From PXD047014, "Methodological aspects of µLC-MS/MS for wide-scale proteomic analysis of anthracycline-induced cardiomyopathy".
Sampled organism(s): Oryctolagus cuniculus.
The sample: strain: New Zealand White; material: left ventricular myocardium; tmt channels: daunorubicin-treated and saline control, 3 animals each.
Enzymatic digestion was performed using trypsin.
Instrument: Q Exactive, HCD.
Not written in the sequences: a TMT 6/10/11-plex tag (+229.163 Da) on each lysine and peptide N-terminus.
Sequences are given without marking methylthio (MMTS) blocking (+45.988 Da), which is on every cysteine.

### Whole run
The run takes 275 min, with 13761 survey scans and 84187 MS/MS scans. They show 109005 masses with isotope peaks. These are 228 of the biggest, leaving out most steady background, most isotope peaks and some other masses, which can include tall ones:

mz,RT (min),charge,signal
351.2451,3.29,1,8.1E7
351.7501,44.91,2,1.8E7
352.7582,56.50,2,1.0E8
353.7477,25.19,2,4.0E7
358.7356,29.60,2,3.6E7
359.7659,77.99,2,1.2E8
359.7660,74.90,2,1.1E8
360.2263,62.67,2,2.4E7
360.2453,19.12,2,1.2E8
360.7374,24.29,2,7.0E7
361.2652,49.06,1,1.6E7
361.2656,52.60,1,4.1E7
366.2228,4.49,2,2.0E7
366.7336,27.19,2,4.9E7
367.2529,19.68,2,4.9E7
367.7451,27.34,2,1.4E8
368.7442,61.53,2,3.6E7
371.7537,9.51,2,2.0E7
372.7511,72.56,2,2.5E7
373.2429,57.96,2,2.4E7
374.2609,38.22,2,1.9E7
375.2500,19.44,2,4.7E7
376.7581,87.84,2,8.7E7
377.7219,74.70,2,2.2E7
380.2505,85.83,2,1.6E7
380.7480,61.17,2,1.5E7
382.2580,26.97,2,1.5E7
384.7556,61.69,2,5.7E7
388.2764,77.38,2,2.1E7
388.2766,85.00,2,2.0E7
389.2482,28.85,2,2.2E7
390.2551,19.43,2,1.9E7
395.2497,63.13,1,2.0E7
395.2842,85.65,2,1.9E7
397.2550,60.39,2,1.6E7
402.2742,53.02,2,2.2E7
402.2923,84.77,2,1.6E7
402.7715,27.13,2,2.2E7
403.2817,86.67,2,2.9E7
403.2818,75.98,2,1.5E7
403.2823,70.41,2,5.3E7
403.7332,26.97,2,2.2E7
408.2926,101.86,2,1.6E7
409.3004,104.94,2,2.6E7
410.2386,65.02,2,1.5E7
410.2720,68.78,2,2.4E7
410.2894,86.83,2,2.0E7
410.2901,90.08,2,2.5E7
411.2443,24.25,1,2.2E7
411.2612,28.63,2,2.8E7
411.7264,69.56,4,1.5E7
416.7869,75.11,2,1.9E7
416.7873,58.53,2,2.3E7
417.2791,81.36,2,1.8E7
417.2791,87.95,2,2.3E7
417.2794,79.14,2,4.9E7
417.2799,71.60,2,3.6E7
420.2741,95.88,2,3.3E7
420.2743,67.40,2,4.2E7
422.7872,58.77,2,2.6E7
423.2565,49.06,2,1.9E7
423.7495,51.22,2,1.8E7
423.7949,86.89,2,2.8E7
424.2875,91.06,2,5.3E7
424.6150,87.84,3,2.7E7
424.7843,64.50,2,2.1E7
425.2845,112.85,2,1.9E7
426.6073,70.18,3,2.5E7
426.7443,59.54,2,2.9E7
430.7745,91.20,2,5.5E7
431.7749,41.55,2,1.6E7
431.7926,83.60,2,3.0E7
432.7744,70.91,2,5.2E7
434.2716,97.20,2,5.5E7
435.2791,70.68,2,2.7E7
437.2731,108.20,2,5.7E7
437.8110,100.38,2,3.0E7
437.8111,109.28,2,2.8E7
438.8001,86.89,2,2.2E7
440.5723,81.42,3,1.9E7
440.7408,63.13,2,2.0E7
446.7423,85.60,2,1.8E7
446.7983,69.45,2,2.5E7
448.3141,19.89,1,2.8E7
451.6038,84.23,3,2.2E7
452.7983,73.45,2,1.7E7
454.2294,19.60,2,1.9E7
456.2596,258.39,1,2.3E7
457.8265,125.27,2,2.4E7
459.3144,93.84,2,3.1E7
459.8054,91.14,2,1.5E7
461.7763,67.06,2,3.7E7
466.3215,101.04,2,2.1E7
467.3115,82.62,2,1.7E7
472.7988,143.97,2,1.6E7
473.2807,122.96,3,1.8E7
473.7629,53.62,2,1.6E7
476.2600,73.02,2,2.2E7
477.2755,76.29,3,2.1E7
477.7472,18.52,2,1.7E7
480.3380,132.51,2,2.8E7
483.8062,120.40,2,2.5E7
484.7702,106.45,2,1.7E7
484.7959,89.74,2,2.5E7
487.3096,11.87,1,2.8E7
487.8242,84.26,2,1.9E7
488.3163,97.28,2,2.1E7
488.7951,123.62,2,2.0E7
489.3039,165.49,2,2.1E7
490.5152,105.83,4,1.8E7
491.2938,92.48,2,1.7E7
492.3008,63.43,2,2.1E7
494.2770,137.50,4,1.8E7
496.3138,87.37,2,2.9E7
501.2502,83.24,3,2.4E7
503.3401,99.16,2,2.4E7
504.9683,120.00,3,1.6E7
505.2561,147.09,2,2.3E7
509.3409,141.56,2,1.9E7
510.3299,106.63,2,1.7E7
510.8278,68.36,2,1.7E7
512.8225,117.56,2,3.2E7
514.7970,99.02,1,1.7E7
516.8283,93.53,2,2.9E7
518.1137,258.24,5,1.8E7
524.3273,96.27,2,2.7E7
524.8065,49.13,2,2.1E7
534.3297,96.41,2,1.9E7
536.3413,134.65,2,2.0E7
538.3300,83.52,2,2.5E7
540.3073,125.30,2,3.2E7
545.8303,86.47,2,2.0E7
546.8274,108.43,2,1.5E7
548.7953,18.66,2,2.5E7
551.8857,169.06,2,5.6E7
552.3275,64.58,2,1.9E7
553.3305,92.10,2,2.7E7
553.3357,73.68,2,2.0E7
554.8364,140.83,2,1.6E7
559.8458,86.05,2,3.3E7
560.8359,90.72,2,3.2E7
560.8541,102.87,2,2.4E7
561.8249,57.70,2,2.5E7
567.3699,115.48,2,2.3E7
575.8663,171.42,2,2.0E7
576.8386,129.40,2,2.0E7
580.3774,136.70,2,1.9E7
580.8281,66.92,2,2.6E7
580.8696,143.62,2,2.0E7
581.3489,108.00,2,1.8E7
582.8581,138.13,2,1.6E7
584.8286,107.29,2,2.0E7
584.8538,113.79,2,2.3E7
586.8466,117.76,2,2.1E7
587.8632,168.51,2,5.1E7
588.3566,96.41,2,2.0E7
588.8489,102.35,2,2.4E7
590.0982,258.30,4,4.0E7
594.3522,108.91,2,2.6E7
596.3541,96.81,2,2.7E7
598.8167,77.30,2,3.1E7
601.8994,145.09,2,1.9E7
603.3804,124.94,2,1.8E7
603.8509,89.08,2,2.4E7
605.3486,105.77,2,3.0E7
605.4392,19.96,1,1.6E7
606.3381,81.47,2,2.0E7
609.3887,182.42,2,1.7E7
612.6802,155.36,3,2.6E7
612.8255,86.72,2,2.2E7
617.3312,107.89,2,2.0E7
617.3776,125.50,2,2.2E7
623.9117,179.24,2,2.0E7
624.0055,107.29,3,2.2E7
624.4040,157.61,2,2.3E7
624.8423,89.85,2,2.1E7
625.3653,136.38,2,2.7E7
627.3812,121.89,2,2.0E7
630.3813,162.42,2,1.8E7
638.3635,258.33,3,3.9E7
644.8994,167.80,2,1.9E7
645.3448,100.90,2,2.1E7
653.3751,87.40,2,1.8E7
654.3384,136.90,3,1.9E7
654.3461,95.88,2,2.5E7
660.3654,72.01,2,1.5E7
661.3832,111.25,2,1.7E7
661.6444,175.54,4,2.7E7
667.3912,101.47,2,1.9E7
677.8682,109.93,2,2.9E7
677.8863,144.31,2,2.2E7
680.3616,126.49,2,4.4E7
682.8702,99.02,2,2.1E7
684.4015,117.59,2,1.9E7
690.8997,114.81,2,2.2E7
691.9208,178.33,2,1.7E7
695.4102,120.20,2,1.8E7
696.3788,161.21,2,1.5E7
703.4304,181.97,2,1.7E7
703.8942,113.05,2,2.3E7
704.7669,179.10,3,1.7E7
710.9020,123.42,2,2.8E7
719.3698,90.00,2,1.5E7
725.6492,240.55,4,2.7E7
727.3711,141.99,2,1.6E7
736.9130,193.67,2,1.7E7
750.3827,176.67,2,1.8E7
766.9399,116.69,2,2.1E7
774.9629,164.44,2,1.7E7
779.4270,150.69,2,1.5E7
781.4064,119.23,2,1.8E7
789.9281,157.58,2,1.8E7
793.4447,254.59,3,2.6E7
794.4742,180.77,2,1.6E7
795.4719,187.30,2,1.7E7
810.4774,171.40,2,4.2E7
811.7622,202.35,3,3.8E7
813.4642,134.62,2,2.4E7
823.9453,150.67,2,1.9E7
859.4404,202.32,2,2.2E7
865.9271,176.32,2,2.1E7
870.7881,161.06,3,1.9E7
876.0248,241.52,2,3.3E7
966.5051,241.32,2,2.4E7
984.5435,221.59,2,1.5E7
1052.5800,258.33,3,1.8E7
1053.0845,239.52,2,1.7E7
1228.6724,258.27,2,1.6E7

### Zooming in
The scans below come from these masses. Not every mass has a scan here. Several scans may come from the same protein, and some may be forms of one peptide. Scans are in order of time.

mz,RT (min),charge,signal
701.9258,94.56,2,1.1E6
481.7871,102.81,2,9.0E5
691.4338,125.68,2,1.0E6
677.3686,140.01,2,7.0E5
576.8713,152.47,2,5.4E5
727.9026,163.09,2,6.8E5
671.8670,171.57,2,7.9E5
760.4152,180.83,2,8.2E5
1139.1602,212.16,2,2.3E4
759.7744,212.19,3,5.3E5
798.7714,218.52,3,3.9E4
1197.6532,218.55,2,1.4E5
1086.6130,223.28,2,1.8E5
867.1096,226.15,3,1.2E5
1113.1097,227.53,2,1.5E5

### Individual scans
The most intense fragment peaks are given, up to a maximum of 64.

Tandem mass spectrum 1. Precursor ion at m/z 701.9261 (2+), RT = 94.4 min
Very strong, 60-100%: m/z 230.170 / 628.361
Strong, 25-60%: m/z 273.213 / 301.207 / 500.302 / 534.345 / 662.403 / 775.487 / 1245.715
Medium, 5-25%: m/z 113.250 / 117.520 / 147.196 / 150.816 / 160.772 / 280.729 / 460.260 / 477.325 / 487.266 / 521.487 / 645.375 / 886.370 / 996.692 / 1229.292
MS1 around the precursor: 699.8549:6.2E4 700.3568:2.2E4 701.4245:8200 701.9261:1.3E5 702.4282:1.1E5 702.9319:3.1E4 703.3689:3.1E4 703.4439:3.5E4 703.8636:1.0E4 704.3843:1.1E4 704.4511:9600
What each peak is: {"477.325": "y2 +TK", "534.345": "y3 +G", "662.403": "y4 +Q", "775.487": "y5 +I", "301.207": "b1 +A", "500.302": "b4 +AGA", "628.361": "b5 +Q", "645.375": "y4-NH3", "273.213": "a1", "230.170": "cleaved tag"}
ID: AAGAQIQGTK
Probability correct: 0.99
Protein: NAD(P) transhydrogenase, mitochondrial (NNT, A0A5F9CG18)

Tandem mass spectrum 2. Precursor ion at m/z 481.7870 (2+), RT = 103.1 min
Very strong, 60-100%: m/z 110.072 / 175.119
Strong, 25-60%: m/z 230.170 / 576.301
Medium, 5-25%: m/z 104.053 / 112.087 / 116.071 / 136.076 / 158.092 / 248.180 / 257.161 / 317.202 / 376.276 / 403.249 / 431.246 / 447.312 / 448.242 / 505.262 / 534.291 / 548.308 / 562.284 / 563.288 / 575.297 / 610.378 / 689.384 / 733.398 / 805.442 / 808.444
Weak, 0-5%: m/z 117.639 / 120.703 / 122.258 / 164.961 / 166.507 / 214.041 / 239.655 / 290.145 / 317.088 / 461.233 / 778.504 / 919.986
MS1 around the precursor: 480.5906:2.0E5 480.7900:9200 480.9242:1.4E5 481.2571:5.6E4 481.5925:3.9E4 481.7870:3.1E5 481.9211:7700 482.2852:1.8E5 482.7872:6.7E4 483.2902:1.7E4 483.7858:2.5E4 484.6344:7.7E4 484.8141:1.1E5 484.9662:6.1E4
What each peak is: {"175.119": "y1 +R", "317.202": "b1 +S", "448.242": "b2 +M", "505.262": "b3 +G", "576.301": "b4 +A", "689.384": "b5 +I", "158.092": "y1-NH3", "257.161": "y2-NH3", "548.308": "a4", "104.053": "imm(M)", "112.087": "imm(R-NH3)", "230.170": "cleaved tag"}
ID: SMGAIVR
Probability correct: 0.98
Protein: NAD(P) transhydrogenase, mitochondrial (NNT, A0A5F9CG18)

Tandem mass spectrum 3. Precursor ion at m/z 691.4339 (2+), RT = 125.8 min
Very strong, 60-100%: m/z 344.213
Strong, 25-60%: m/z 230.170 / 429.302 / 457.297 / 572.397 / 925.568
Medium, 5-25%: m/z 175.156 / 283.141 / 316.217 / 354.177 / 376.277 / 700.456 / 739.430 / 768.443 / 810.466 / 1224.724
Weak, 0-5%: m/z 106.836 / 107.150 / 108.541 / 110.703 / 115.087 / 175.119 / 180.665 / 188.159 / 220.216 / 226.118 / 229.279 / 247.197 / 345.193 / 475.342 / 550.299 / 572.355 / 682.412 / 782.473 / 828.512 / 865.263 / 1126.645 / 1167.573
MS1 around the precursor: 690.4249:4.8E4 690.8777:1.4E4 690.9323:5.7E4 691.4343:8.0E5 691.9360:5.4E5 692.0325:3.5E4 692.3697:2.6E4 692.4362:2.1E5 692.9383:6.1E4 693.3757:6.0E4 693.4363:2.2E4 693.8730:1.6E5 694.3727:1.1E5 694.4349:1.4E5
What each peak is: {"376.277": "y1 +K", "475.342": "y2 +V", "572.397": "y3 +P", "700.456": "y5 +GA", "828.512": "y6 +Q", "925.568": "y7 +P", "344.213": "b1 +N", "457.297": "b2 +I", "682.412": "b4 +PQ", "739.430": "b5 +G", "810.466": "b6 +A", "316.217": "a1", "429.302": "a2", "782.473": "a6", "226.118": "internal PQ", "283.141": "internal PQG", "354.177": "internal PQGA", "550.299": "internal PQGAPV", "230.170": "cleaved tag"}
ID: NIPQGAPVK
Probability correct: 0.99
Protein: NAD(P) transhydrogenase, mitochondrial (NNT, A0A5F9CG18)

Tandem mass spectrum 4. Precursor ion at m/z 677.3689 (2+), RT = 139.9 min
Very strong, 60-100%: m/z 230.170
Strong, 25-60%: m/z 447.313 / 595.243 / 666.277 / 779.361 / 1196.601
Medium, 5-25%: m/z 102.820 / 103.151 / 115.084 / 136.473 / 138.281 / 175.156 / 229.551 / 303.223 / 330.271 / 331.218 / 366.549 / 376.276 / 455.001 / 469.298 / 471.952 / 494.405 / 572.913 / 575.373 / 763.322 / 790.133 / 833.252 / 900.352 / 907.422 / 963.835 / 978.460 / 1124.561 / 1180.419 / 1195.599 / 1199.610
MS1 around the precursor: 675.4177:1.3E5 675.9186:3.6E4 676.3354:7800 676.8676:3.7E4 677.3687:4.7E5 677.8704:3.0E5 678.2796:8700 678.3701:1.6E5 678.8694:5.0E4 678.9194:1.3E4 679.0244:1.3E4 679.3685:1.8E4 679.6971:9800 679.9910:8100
What each peak is: {"376.276": "y1 +K", "447.313": "y2 +A", "575.373": "y3 +Q", "331.218": "b1 +T", "595.243": "b3 +CD", "666.277": "b4 +A", "779.361": "b5 +L", "907.422": "b6 +Q", "978.460": "b7 +A", "303.223": "a1", "230.170": "cleaved tag"}
ID: TCDALQAK
Probability correct: 0.99
Protein: NAD(P) transhydrogenase, mitochondrial (NNT, A0A5F9CG18)

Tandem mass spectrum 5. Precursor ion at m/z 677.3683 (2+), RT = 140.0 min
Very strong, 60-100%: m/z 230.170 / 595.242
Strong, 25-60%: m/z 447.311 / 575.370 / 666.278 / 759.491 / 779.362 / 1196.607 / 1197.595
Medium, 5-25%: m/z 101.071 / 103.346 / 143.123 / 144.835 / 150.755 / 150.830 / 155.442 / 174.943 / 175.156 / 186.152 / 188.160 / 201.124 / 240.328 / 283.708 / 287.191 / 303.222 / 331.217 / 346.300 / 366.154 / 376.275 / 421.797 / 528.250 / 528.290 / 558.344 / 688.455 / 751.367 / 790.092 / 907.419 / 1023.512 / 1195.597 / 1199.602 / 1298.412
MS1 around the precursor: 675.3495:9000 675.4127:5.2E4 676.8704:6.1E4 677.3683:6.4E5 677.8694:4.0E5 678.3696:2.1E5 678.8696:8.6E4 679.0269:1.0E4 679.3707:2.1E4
The same precursor as scan 4 and at about the same time. Recurring here: that scan's b1, b3, b4, b5, b6, y1, y2 and y3.
What each peak is: {"376.275": "y1 +K", "447.311": "y2 +A", "575.370": "y3 +Q", "688.455": "y4 +L", "759.491": "y5 +A", "1023.512": "y7 +CD", "331.217": "b1 +T", "595.242": "b3 +CD", "666.278": "b4 +A", "779.362": "b5 +L", "907.419": "b6 +Q", "558.344": "y3-NH3", "303.222": "a1", "751.367": "a5", "101.071": "imm(Q)", "230.170": "cleaved tag"}
ID: TCDALQAK
Probability correct: 0.99
Protein: NAD(P) transhydrogenase, mitochondrial (NNT, A0A5F9CG18)

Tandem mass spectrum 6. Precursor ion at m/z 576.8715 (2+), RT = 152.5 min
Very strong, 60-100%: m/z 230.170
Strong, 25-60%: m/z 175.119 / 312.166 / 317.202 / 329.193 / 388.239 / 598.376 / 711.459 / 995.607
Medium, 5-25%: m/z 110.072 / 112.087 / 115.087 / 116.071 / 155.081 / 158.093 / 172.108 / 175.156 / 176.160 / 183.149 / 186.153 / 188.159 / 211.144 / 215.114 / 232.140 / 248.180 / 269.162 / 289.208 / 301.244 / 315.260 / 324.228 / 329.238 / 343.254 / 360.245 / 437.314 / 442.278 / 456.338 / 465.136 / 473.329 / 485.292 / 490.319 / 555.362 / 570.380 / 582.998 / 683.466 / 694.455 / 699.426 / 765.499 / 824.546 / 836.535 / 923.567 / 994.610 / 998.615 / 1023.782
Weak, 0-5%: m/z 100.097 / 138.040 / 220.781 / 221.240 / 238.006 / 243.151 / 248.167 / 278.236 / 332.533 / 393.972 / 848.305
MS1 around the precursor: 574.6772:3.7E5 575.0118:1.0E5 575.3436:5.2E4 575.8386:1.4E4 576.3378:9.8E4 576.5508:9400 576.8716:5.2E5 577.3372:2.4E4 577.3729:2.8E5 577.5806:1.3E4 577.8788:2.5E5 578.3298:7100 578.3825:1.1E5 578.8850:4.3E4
What each peak is: {"175.119": "y1 +R", "232.140": "y2 +G", "329.193": "y3 +P", "442.278": "y4 +L", "555.362": "y5 +L", "765.499": "y7 +PL", "836.535": "y8 +A", "317.202": "b1 +S", "388.239": "b2 +A", "485.292": "b3 +P", "598.376": "b4 +L", "711.459": "b5 +L", "824.546": "b6 +L", "158.093": "y1-NH3", "215.114": "y2-NH3", "312.166": "y3-NH3", "289.208": "a1", "360.245": "a2", "570.380": "a4", "683.466": "a5", "155.081": "internal PG", "183.149": "internal PL-CO", "211.144": "internal PL", "324.228": "internal PLL", "437.314": "internal PLLL", "112.087": "imm(R-NH3)", "230.170": "cleaved tag"}
ID: SAPLLLPGR
Probability correct: 0.99
Protein: NAD(P) transhydrogenase, mitochondrial (NNT, A0A5F9CG18)

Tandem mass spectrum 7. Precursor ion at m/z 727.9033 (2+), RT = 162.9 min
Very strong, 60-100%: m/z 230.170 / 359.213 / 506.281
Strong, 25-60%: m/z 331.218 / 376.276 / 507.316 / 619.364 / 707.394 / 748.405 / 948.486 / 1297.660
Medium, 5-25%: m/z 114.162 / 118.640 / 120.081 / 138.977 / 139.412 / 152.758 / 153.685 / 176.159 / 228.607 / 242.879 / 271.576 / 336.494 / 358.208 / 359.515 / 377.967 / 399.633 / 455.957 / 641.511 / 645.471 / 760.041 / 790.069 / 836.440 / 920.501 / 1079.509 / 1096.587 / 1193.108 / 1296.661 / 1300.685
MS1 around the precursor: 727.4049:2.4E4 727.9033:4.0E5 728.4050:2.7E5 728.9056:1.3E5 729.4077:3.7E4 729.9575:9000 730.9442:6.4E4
What each peak is: {"376.276": "y1 +K", "507.316": "y2 +M", "707.394": "y4 +AE", "836.440": "y5 +E", "1096.587": "y7 +FI", "359.213": "b1 +E", "506.281": "b2 +F", "619.364": "b3 +I", "748.405": "b4 +E", "948.486": "b6 +AE", "331.218": "a1", "120.081": "imm(F)", "230.170": "cleaved tag"}
ID: EFIEAEMK
Probability correct: 0.99
Protein: NAD(P) transhydrogenase, mitochondrial (NNT, A0A5F9CG18)

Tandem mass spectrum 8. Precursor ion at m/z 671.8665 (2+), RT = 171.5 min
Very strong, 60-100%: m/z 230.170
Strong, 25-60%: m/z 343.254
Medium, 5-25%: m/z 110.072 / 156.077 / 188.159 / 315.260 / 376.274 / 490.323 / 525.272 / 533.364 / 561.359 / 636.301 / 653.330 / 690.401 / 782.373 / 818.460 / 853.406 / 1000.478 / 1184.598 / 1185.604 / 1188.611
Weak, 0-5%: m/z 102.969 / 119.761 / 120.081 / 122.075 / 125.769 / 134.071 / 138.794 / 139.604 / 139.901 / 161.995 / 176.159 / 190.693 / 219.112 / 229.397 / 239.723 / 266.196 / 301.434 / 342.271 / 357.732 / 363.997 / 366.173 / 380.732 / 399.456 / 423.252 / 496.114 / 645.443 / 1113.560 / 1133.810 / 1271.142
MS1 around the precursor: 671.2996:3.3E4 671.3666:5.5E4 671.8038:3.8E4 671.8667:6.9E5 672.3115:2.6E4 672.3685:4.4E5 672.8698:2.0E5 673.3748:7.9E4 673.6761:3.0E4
What each peak is: {"376.274": "y1 +K", "525.272": "y2 +C", "653.330": "y3 +Q", "782.373": "y4 +E", "853.406": "y5 +A", "1000.478": "y6 +F", "343.254": "b1 +L", "490.323": "b2 +F", "561.359": "b3 +A", "690.401": "b4 +E", "818.460": "b5 +Q", "636.301": "y3-NH3", "315.260": "a1", "533.364": "a3", "120.081": "imm(F)", "230.170": "cleaved tag"}
ID: LFAEQCK
Probability correct: 0.99
Protein: NAD(P) transhydrogenase, mitochondrial (NNT, A0A5F9CG18)

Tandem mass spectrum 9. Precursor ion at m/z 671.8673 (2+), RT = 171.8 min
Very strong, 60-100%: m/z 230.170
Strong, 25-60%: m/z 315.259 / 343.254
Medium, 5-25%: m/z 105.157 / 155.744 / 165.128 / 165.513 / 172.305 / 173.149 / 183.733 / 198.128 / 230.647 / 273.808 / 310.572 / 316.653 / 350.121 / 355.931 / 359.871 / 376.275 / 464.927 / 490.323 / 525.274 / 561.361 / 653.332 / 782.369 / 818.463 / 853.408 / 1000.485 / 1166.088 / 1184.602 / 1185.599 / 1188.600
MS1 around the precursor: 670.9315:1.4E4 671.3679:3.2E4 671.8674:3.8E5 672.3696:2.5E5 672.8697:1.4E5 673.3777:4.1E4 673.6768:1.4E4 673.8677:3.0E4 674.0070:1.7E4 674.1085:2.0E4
Same precursor as scan 8 and at about the same time. The peaks in common include scan 8's b3, b5, y1, y2, y3, y4, y5 and y6.
What each peak is: {"376.275": "y1 +K", "525.274": "y2 +C", "653.332": "y3 +Q", "782.369": "y4 +E", "853.408": "y5 +A", "1000.485": "y6 +F", "343.254": "b1 +L", "490.323": "b2 +F", "561.361": "b3 +A", "818.463": "b5 +EQ", "315.259": "a1", "230.170": "cleaved tag"}
ID: LFAEQCK
Probability correct: 0.99
Protein: NAD(P) transhydrogenase, mitochondrial (NNT, A0A5F9CG18)

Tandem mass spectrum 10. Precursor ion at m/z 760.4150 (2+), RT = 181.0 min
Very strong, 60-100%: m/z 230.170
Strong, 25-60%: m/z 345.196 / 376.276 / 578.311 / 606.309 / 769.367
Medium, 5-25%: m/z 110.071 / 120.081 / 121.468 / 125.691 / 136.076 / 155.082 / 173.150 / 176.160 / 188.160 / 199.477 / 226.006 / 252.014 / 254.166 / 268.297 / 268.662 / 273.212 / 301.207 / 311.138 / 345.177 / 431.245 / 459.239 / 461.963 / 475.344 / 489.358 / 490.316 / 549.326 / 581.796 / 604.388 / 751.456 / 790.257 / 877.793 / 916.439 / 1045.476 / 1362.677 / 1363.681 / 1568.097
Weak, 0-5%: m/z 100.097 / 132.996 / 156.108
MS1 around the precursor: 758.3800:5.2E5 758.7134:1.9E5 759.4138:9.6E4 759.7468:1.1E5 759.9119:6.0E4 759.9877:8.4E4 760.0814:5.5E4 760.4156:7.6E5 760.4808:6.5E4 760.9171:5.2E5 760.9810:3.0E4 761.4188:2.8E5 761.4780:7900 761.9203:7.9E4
What each peak is: {"376.276": "y1 +K", "475.344": "y2 +V", "604.388": "y3 +E", "751.456": "y4 +F", "345.196": "b1 +D", "459.239": "b2 +N", "606.309": "b3 +F", "769.367": "b4 +Y", "916.439": "b5 +F", "1045.476": "b6 +E", "431.245": "a2", "578.311": "a3", "311.138": "internal FY", "120.081": "imm(F)", "136.076": "imm(Y)", "230.170": "cleaved tag"}
ID: DNFYFEVK
Probability correct: 0.99
Protein: NAD(P) transhydrogenase, mitochondrial (NNT, A0A5F9CG18)

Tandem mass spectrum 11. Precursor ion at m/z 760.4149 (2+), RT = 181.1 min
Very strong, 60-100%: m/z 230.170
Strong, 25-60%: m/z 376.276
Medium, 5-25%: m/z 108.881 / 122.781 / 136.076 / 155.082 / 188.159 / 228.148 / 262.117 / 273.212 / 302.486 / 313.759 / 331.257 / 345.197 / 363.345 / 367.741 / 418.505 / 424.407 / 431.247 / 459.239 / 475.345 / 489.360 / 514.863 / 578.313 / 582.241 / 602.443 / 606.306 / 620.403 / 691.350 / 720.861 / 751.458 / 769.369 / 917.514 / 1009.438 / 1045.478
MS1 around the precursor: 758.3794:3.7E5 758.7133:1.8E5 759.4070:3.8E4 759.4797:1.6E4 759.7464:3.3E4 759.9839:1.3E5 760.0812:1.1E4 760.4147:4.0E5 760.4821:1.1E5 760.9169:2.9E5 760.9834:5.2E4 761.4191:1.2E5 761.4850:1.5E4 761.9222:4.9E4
Same precursor as scan 10 and at about the same time. The peaks in common include scan 10's b1, b2, b3, b4, b6, y1, y2 and y4.
What each peak is: {"376.276": "y1 +K", "475.345": "y2 +V", "751.458": "y4 +FE", "345.197": "b1 +D", "459.239": "b2 +N", "606.306": "b3 +F", "769.369": "b4 +Y", "1045.478": "b6 +FE", "431.247": "a2", "578.313": "a3", "136.076": "imm(Y)", "230.170": "cleaved tag"}
ID: DNFYFEVK
Probability correct: 0.99
Protein: NAD(P) transhydrogenase, mitochondrial (NNT, A0A5F9CG18)

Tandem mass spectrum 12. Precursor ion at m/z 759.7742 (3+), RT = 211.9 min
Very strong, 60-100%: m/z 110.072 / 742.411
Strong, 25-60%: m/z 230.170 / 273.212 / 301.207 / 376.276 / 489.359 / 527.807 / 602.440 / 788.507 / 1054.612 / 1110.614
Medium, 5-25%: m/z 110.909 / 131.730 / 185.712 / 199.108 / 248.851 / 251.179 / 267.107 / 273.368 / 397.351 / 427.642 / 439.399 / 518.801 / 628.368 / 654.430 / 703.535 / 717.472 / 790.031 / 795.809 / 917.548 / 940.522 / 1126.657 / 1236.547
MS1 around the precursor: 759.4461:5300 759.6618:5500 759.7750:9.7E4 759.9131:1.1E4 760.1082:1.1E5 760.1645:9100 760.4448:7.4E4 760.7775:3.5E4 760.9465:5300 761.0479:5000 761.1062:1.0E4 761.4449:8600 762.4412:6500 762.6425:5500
What each peak is: {"376.276": "y1 +K", "489.359": "y2 +L", "602.440": "y3 +L", "717.472": "y4 +D", "788.507": "y5 +A", "917.548": "y6 +E", "1054.612": "y7 +H", "527.807": "y7++", "301.207": "b1 +A", "628.368": "b4 +PMV", "742.411": "b5 +N", "1110.614": "b9", "518.801": "y7-H2O++", "273.212": "a1", "199.108": "internal PT", "267.107": "internal HE", "110.072": "imm(H)", "230.170": "cleaved tag"}
ID: APMVNPTLGIHEADLLK
Probability correct: 0.99
Protein: NAD(P) transhydrogenase, mitochondrial (NNT, A0A5F9CG18)

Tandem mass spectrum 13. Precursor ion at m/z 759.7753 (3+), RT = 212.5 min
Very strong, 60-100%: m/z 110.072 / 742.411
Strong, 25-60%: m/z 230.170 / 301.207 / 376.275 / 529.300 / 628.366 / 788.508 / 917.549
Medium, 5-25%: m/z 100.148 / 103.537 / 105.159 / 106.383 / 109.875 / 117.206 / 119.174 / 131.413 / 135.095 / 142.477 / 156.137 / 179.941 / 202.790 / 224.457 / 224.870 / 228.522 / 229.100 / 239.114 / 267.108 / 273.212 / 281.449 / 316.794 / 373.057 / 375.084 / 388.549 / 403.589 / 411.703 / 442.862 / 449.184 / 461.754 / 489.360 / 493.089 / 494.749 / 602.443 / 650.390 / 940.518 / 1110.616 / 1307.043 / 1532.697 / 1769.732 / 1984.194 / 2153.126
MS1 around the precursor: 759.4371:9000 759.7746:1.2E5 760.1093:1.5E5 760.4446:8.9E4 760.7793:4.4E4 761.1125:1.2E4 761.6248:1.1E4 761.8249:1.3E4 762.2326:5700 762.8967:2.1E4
The same precursor as scan 12. Shared peaks include scan 12's b4, b5, b9, y1, y2, y3, y5 and y6.
What each peak is: {"376.275": "y1 +K", "489.360": "y2 +L", "602.443": "y3 +L", "788.508": "y5 +AD", "917.549": "y6 +E", "301.207": "b1 +A", "529.300": "b3 +PM", "628.366": "b4 +V", "742.411": "b5 +N", "940.518": "b7 +PT", "1110.616": "b9 +LG", "273.212": "a1", "229.100": "internal PM", "239.114": "internal HE-CO", "267.108": "internal HE", "110.072": "imm(H)", "230.170": "cleaved tag"}
ID: APMVNPTLGIHEADLLK
Probability correct: 0.99
Protein: NAD(P) transhydrogenase, mitochondrial (NNT, A0A5F9CG18)

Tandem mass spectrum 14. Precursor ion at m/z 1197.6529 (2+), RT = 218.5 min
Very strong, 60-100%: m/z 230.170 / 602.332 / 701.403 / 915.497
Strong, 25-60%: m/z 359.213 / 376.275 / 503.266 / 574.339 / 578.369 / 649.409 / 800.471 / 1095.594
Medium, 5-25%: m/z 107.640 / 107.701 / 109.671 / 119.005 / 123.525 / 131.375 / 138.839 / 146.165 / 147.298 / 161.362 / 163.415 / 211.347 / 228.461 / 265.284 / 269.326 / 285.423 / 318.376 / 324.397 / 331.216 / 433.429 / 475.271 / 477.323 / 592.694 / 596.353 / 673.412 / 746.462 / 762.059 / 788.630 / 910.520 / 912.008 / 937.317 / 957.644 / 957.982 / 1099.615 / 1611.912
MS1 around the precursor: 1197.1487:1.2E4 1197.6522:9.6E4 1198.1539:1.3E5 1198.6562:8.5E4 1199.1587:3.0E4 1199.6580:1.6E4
What each peak is: {"376.275": "y1 +K", "477.323": "y2 +T", "578.369": "y3 +T", "649.409": "y4 +A", "910.520": "y6 +NF", "1095.594": "y9 +AGG", "359.213": "b1 +E", "503.266": "b3 +GS", "602.332": "b4 +V", "701.403": "b5 +V", "800.471": "b6 +V", "915.497": "b7 +D", "1099.615": "b9 +LA", "331.216": "a1", "475.271": "a3", "574.339": "a4", "673.412": "a5", "230.170": "cleaved tag"}
ID: EGSVVVDLAAEAGGNFATTK
Probability correct: 0.99
Protein: NAD(P) transhydrogenase, mitochondrial (NNT, A0A5F9CG18)

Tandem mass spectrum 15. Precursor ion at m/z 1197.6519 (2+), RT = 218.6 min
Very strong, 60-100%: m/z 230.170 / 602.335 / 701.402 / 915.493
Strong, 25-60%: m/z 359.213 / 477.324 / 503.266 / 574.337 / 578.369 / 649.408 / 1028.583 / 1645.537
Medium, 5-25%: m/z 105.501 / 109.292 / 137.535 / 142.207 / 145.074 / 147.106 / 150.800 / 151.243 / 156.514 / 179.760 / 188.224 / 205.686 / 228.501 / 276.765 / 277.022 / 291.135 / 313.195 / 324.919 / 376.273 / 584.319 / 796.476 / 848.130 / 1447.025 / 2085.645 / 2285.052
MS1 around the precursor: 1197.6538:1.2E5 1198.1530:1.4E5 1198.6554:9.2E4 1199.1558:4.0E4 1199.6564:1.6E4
The same precursor as scan 14 and at about the same time. Recurring here: that scan's b3, b4, b5, b7, y1, y2, y3 and y4.
What each peak is: {"376.273": "y1 +K", "477.324": "y2 +T", "578.369": "y3 +T", "649.408": "y4 +A", "796.476": "y5 +F", "359.213": "b1 +E", "503.266": "b3 +GS", "602.335": "b4 +V", "701.402": "b5 +V", "915.493": "b7 +VD", "1028.583": "b8 +L", "584.319": "b4-H2O", "574.337": "a4", "230.170": "cleaved tag"}
ID: EGSVVVDLAAEAGGNFATTK
Probability correct: 0.99
Protein: NAD(P) transhydrogenase, mitochondrial (NNT, A0A5F9CG18)

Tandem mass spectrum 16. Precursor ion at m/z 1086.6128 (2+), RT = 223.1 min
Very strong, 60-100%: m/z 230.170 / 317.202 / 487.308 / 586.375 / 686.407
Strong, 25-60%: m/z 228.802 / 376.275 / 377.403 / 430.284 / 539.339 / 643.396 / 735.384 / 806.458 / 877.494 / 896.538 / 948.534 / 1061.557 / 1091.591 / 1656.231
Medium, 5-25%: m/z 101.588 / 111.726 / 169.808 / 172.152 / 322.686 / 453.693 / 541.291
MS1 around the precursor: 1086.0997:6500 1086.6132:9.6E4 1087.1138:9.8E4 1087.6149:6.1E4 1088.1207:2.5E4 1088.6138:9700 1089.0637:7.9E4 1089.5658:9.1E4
What each peak is: {"376.275": "y1 +K", "539.339": "y2 +Y", "686.407": "y3 +F", "896.538": "y5 +PI", "317.202": "b1 +S", "430.284": "b2 +L", "487.308": "b3 +G", "586.375": "b4 +V", "643.396": "b5 +G", "806.458": "b6 +Y", "877.494": "b7 +A", "948.534": "b8 +A", "230.170": "cleaved tag"}
ID: SLGVGYAAVDNPIFYK
Probability correct: 0.99
Protein: NAD(P) transhydrogenase, mitochondrial (NNT, A0A5F9CG18)

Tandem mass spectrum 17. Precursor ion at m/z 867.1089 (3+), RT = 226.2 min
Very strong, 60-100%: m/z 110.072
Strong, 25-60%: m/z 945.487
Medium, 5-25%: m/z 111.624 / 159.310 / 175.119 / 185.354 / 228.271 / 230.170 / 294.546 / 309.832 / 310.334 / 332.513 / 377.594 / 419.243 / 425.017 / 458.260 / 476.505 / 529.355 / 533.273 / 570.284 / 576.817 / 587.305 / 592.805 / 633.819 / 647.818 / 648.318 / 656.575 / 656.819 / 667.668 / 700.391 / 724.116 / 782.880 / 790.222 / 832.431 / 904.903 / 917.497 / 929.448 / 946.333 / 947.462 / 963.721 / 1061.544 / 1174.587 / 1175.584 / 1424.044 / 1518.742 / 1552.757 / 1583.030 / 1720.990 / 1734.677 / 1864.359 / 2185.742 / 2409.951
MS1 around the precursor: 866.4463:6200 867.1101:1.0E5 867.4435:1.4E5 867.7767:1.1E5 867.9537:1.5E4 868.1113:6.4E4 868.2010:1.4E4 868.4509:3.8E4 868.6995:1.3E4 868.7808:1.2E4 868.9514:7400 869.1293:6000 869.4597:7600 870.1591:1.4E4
What each peak is: {"175.119": "y1 +R", "419.243": "y3 +MI", "832.431": "y7", "947.462": "y8 +D", "1174.587": "y10 +NL", "458.260": "b2 +PM", "587.305": "b3 +E", "700.391": "b4 +I", "945.487": "b7 +SGT", "656.819": "b10++ +HTE", "929.448": "y8-H2O", "647.818": "b10-H2O++", "917.497": "a7", "110.072": "imm(H)", "230.170": "cleaved tag", "648.318": "b10-H2O++ isotope", "1175.584": "y10 isotope"}
ID: PMEISGTHTEINLDNAIDMIR
Probability correct: 0.99
Protein: NAD(P) transhydrogenase, mitochondrial (NNT, A0A5F9CG18)

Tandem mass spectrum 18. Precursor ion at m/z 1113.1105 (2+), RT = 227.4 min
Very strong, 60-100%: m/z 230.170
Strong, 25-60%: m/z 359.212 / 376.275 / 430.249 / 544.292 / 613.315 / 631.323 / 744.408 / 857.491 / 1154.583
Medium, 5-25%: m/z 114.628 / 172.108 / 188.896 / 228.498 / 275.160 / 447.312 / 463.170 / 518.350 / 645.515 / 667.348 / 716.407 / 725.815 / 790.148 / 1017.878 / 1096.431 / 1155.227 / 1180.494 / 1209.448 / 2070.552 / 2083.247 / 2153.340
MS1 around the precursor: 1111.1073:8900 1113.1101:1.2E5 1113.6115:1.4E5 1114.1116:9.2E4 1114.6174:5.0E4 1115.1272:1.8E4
What each peak is: {"376.275": "y1 +K", "447.312": "y2 +A", "518.350": "y3 +A", "667.348": "y4 +C", "1154.583": "y9", "359.212": "b1 +E", "430.249": "b2 +A", "544.292": "b3 +N", "631.323": "b4 +S", "744.408": "b5 +I", "857.491": "b6 +I", "613.315": "b4-H2O", "230.170": "cleaved tag"}
ID: EANSIIITPGYGLCAAK
Probability correct: 0.99
Protein: NAD(P) transhydrogenase, mitochondrial (NNT, A0A5F9CG18)

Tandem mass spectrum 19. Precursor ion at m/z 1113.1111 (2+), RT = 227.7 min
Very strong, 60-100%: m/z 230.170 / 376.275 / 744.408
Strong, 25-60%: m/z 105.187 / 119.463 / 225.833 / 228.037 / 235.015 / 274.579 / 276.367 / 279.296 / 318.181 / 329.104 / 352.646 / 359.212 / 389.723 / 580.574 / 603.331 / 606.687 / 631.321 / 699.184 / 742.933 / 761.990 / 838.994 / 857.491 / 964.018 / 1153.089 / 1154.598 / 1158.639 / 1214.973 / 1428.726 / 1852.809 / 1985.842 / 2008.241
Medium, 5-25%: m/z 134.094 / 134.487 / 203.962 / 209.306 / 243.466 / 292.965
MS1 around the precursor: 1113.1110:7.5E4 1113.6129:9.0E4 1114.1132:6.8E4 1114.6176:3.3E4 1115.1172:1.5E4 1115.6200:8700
Same precursor as scan 18 and at about the same time. Shared peaks include scan 18's b1, b4, b5, b6, y1 and y9.
What each peak is: {"376.275": "y1 +K", "1154.598": "y9", "359.212": "b1 +E", "631.321": "b4 +ANS", "744.408": "b5 +I", "857.491": "b6 +I", "603.331": "a4", "230.170": "cleaved tag"}
ID: EANSIIITPGYGLCAAK
Probability correct: 0.90
Protein: NAD(P) transhydrogenase, mitochondrial (NNT, A0A5F9CG18)

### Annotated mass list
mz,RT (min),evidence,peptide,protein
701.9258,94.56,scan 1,AAGAQIQGTK,NNT
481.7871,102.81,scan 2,SMGAIVR,NNT
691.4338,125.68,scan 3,NIPQGAPVK,NNT
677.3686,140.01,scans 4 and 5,TCDALQAK,NNT
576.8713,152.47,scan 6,SAPLLLPGR,NNT
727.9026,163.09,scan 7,EFIEAEMK,NNT
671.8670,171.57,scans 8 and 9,LFAEQCK,NNT
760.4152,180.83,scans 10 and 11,DNFYFEVK,NNT
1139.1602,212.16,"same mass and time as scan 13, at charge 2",APMVNPTLGIHEADLLK,NNT
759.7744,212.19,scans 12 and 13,APMVNPTLGIHEADLLK,NNT
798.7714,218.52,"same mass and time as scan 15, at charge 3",EGSVVVDLAAEAGGNFATTK,NNT
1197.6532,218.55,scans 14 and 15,EGSVVVDLAAEAGGNFATTK,NNT
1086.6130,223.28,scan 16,SLGVGYAAVDNPIFYK,NNT
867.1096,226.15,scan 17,PMEISGTHTEINLDNAIDMIR,NNT
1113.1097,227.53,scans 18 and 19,EANSIIITPGYGLCAAK,NNT

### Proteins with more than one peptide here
- Scans 1, 2, 3, 4, 5, 6, 7, 8, 9, 10, 11, 12, 13, 14, 15, 16, 17, 18 and 19: 13 peptides of NAD(P) transhydrogenase, mitochondrial (NNT, A0A5F9CG18). These scans cover residues 108-117, 130-146, 248-254, 295-309, 339-358, 404-411, 443-451, 769-777, 902-939, 1044-1059 and 1072-1079 of its 1098 residues.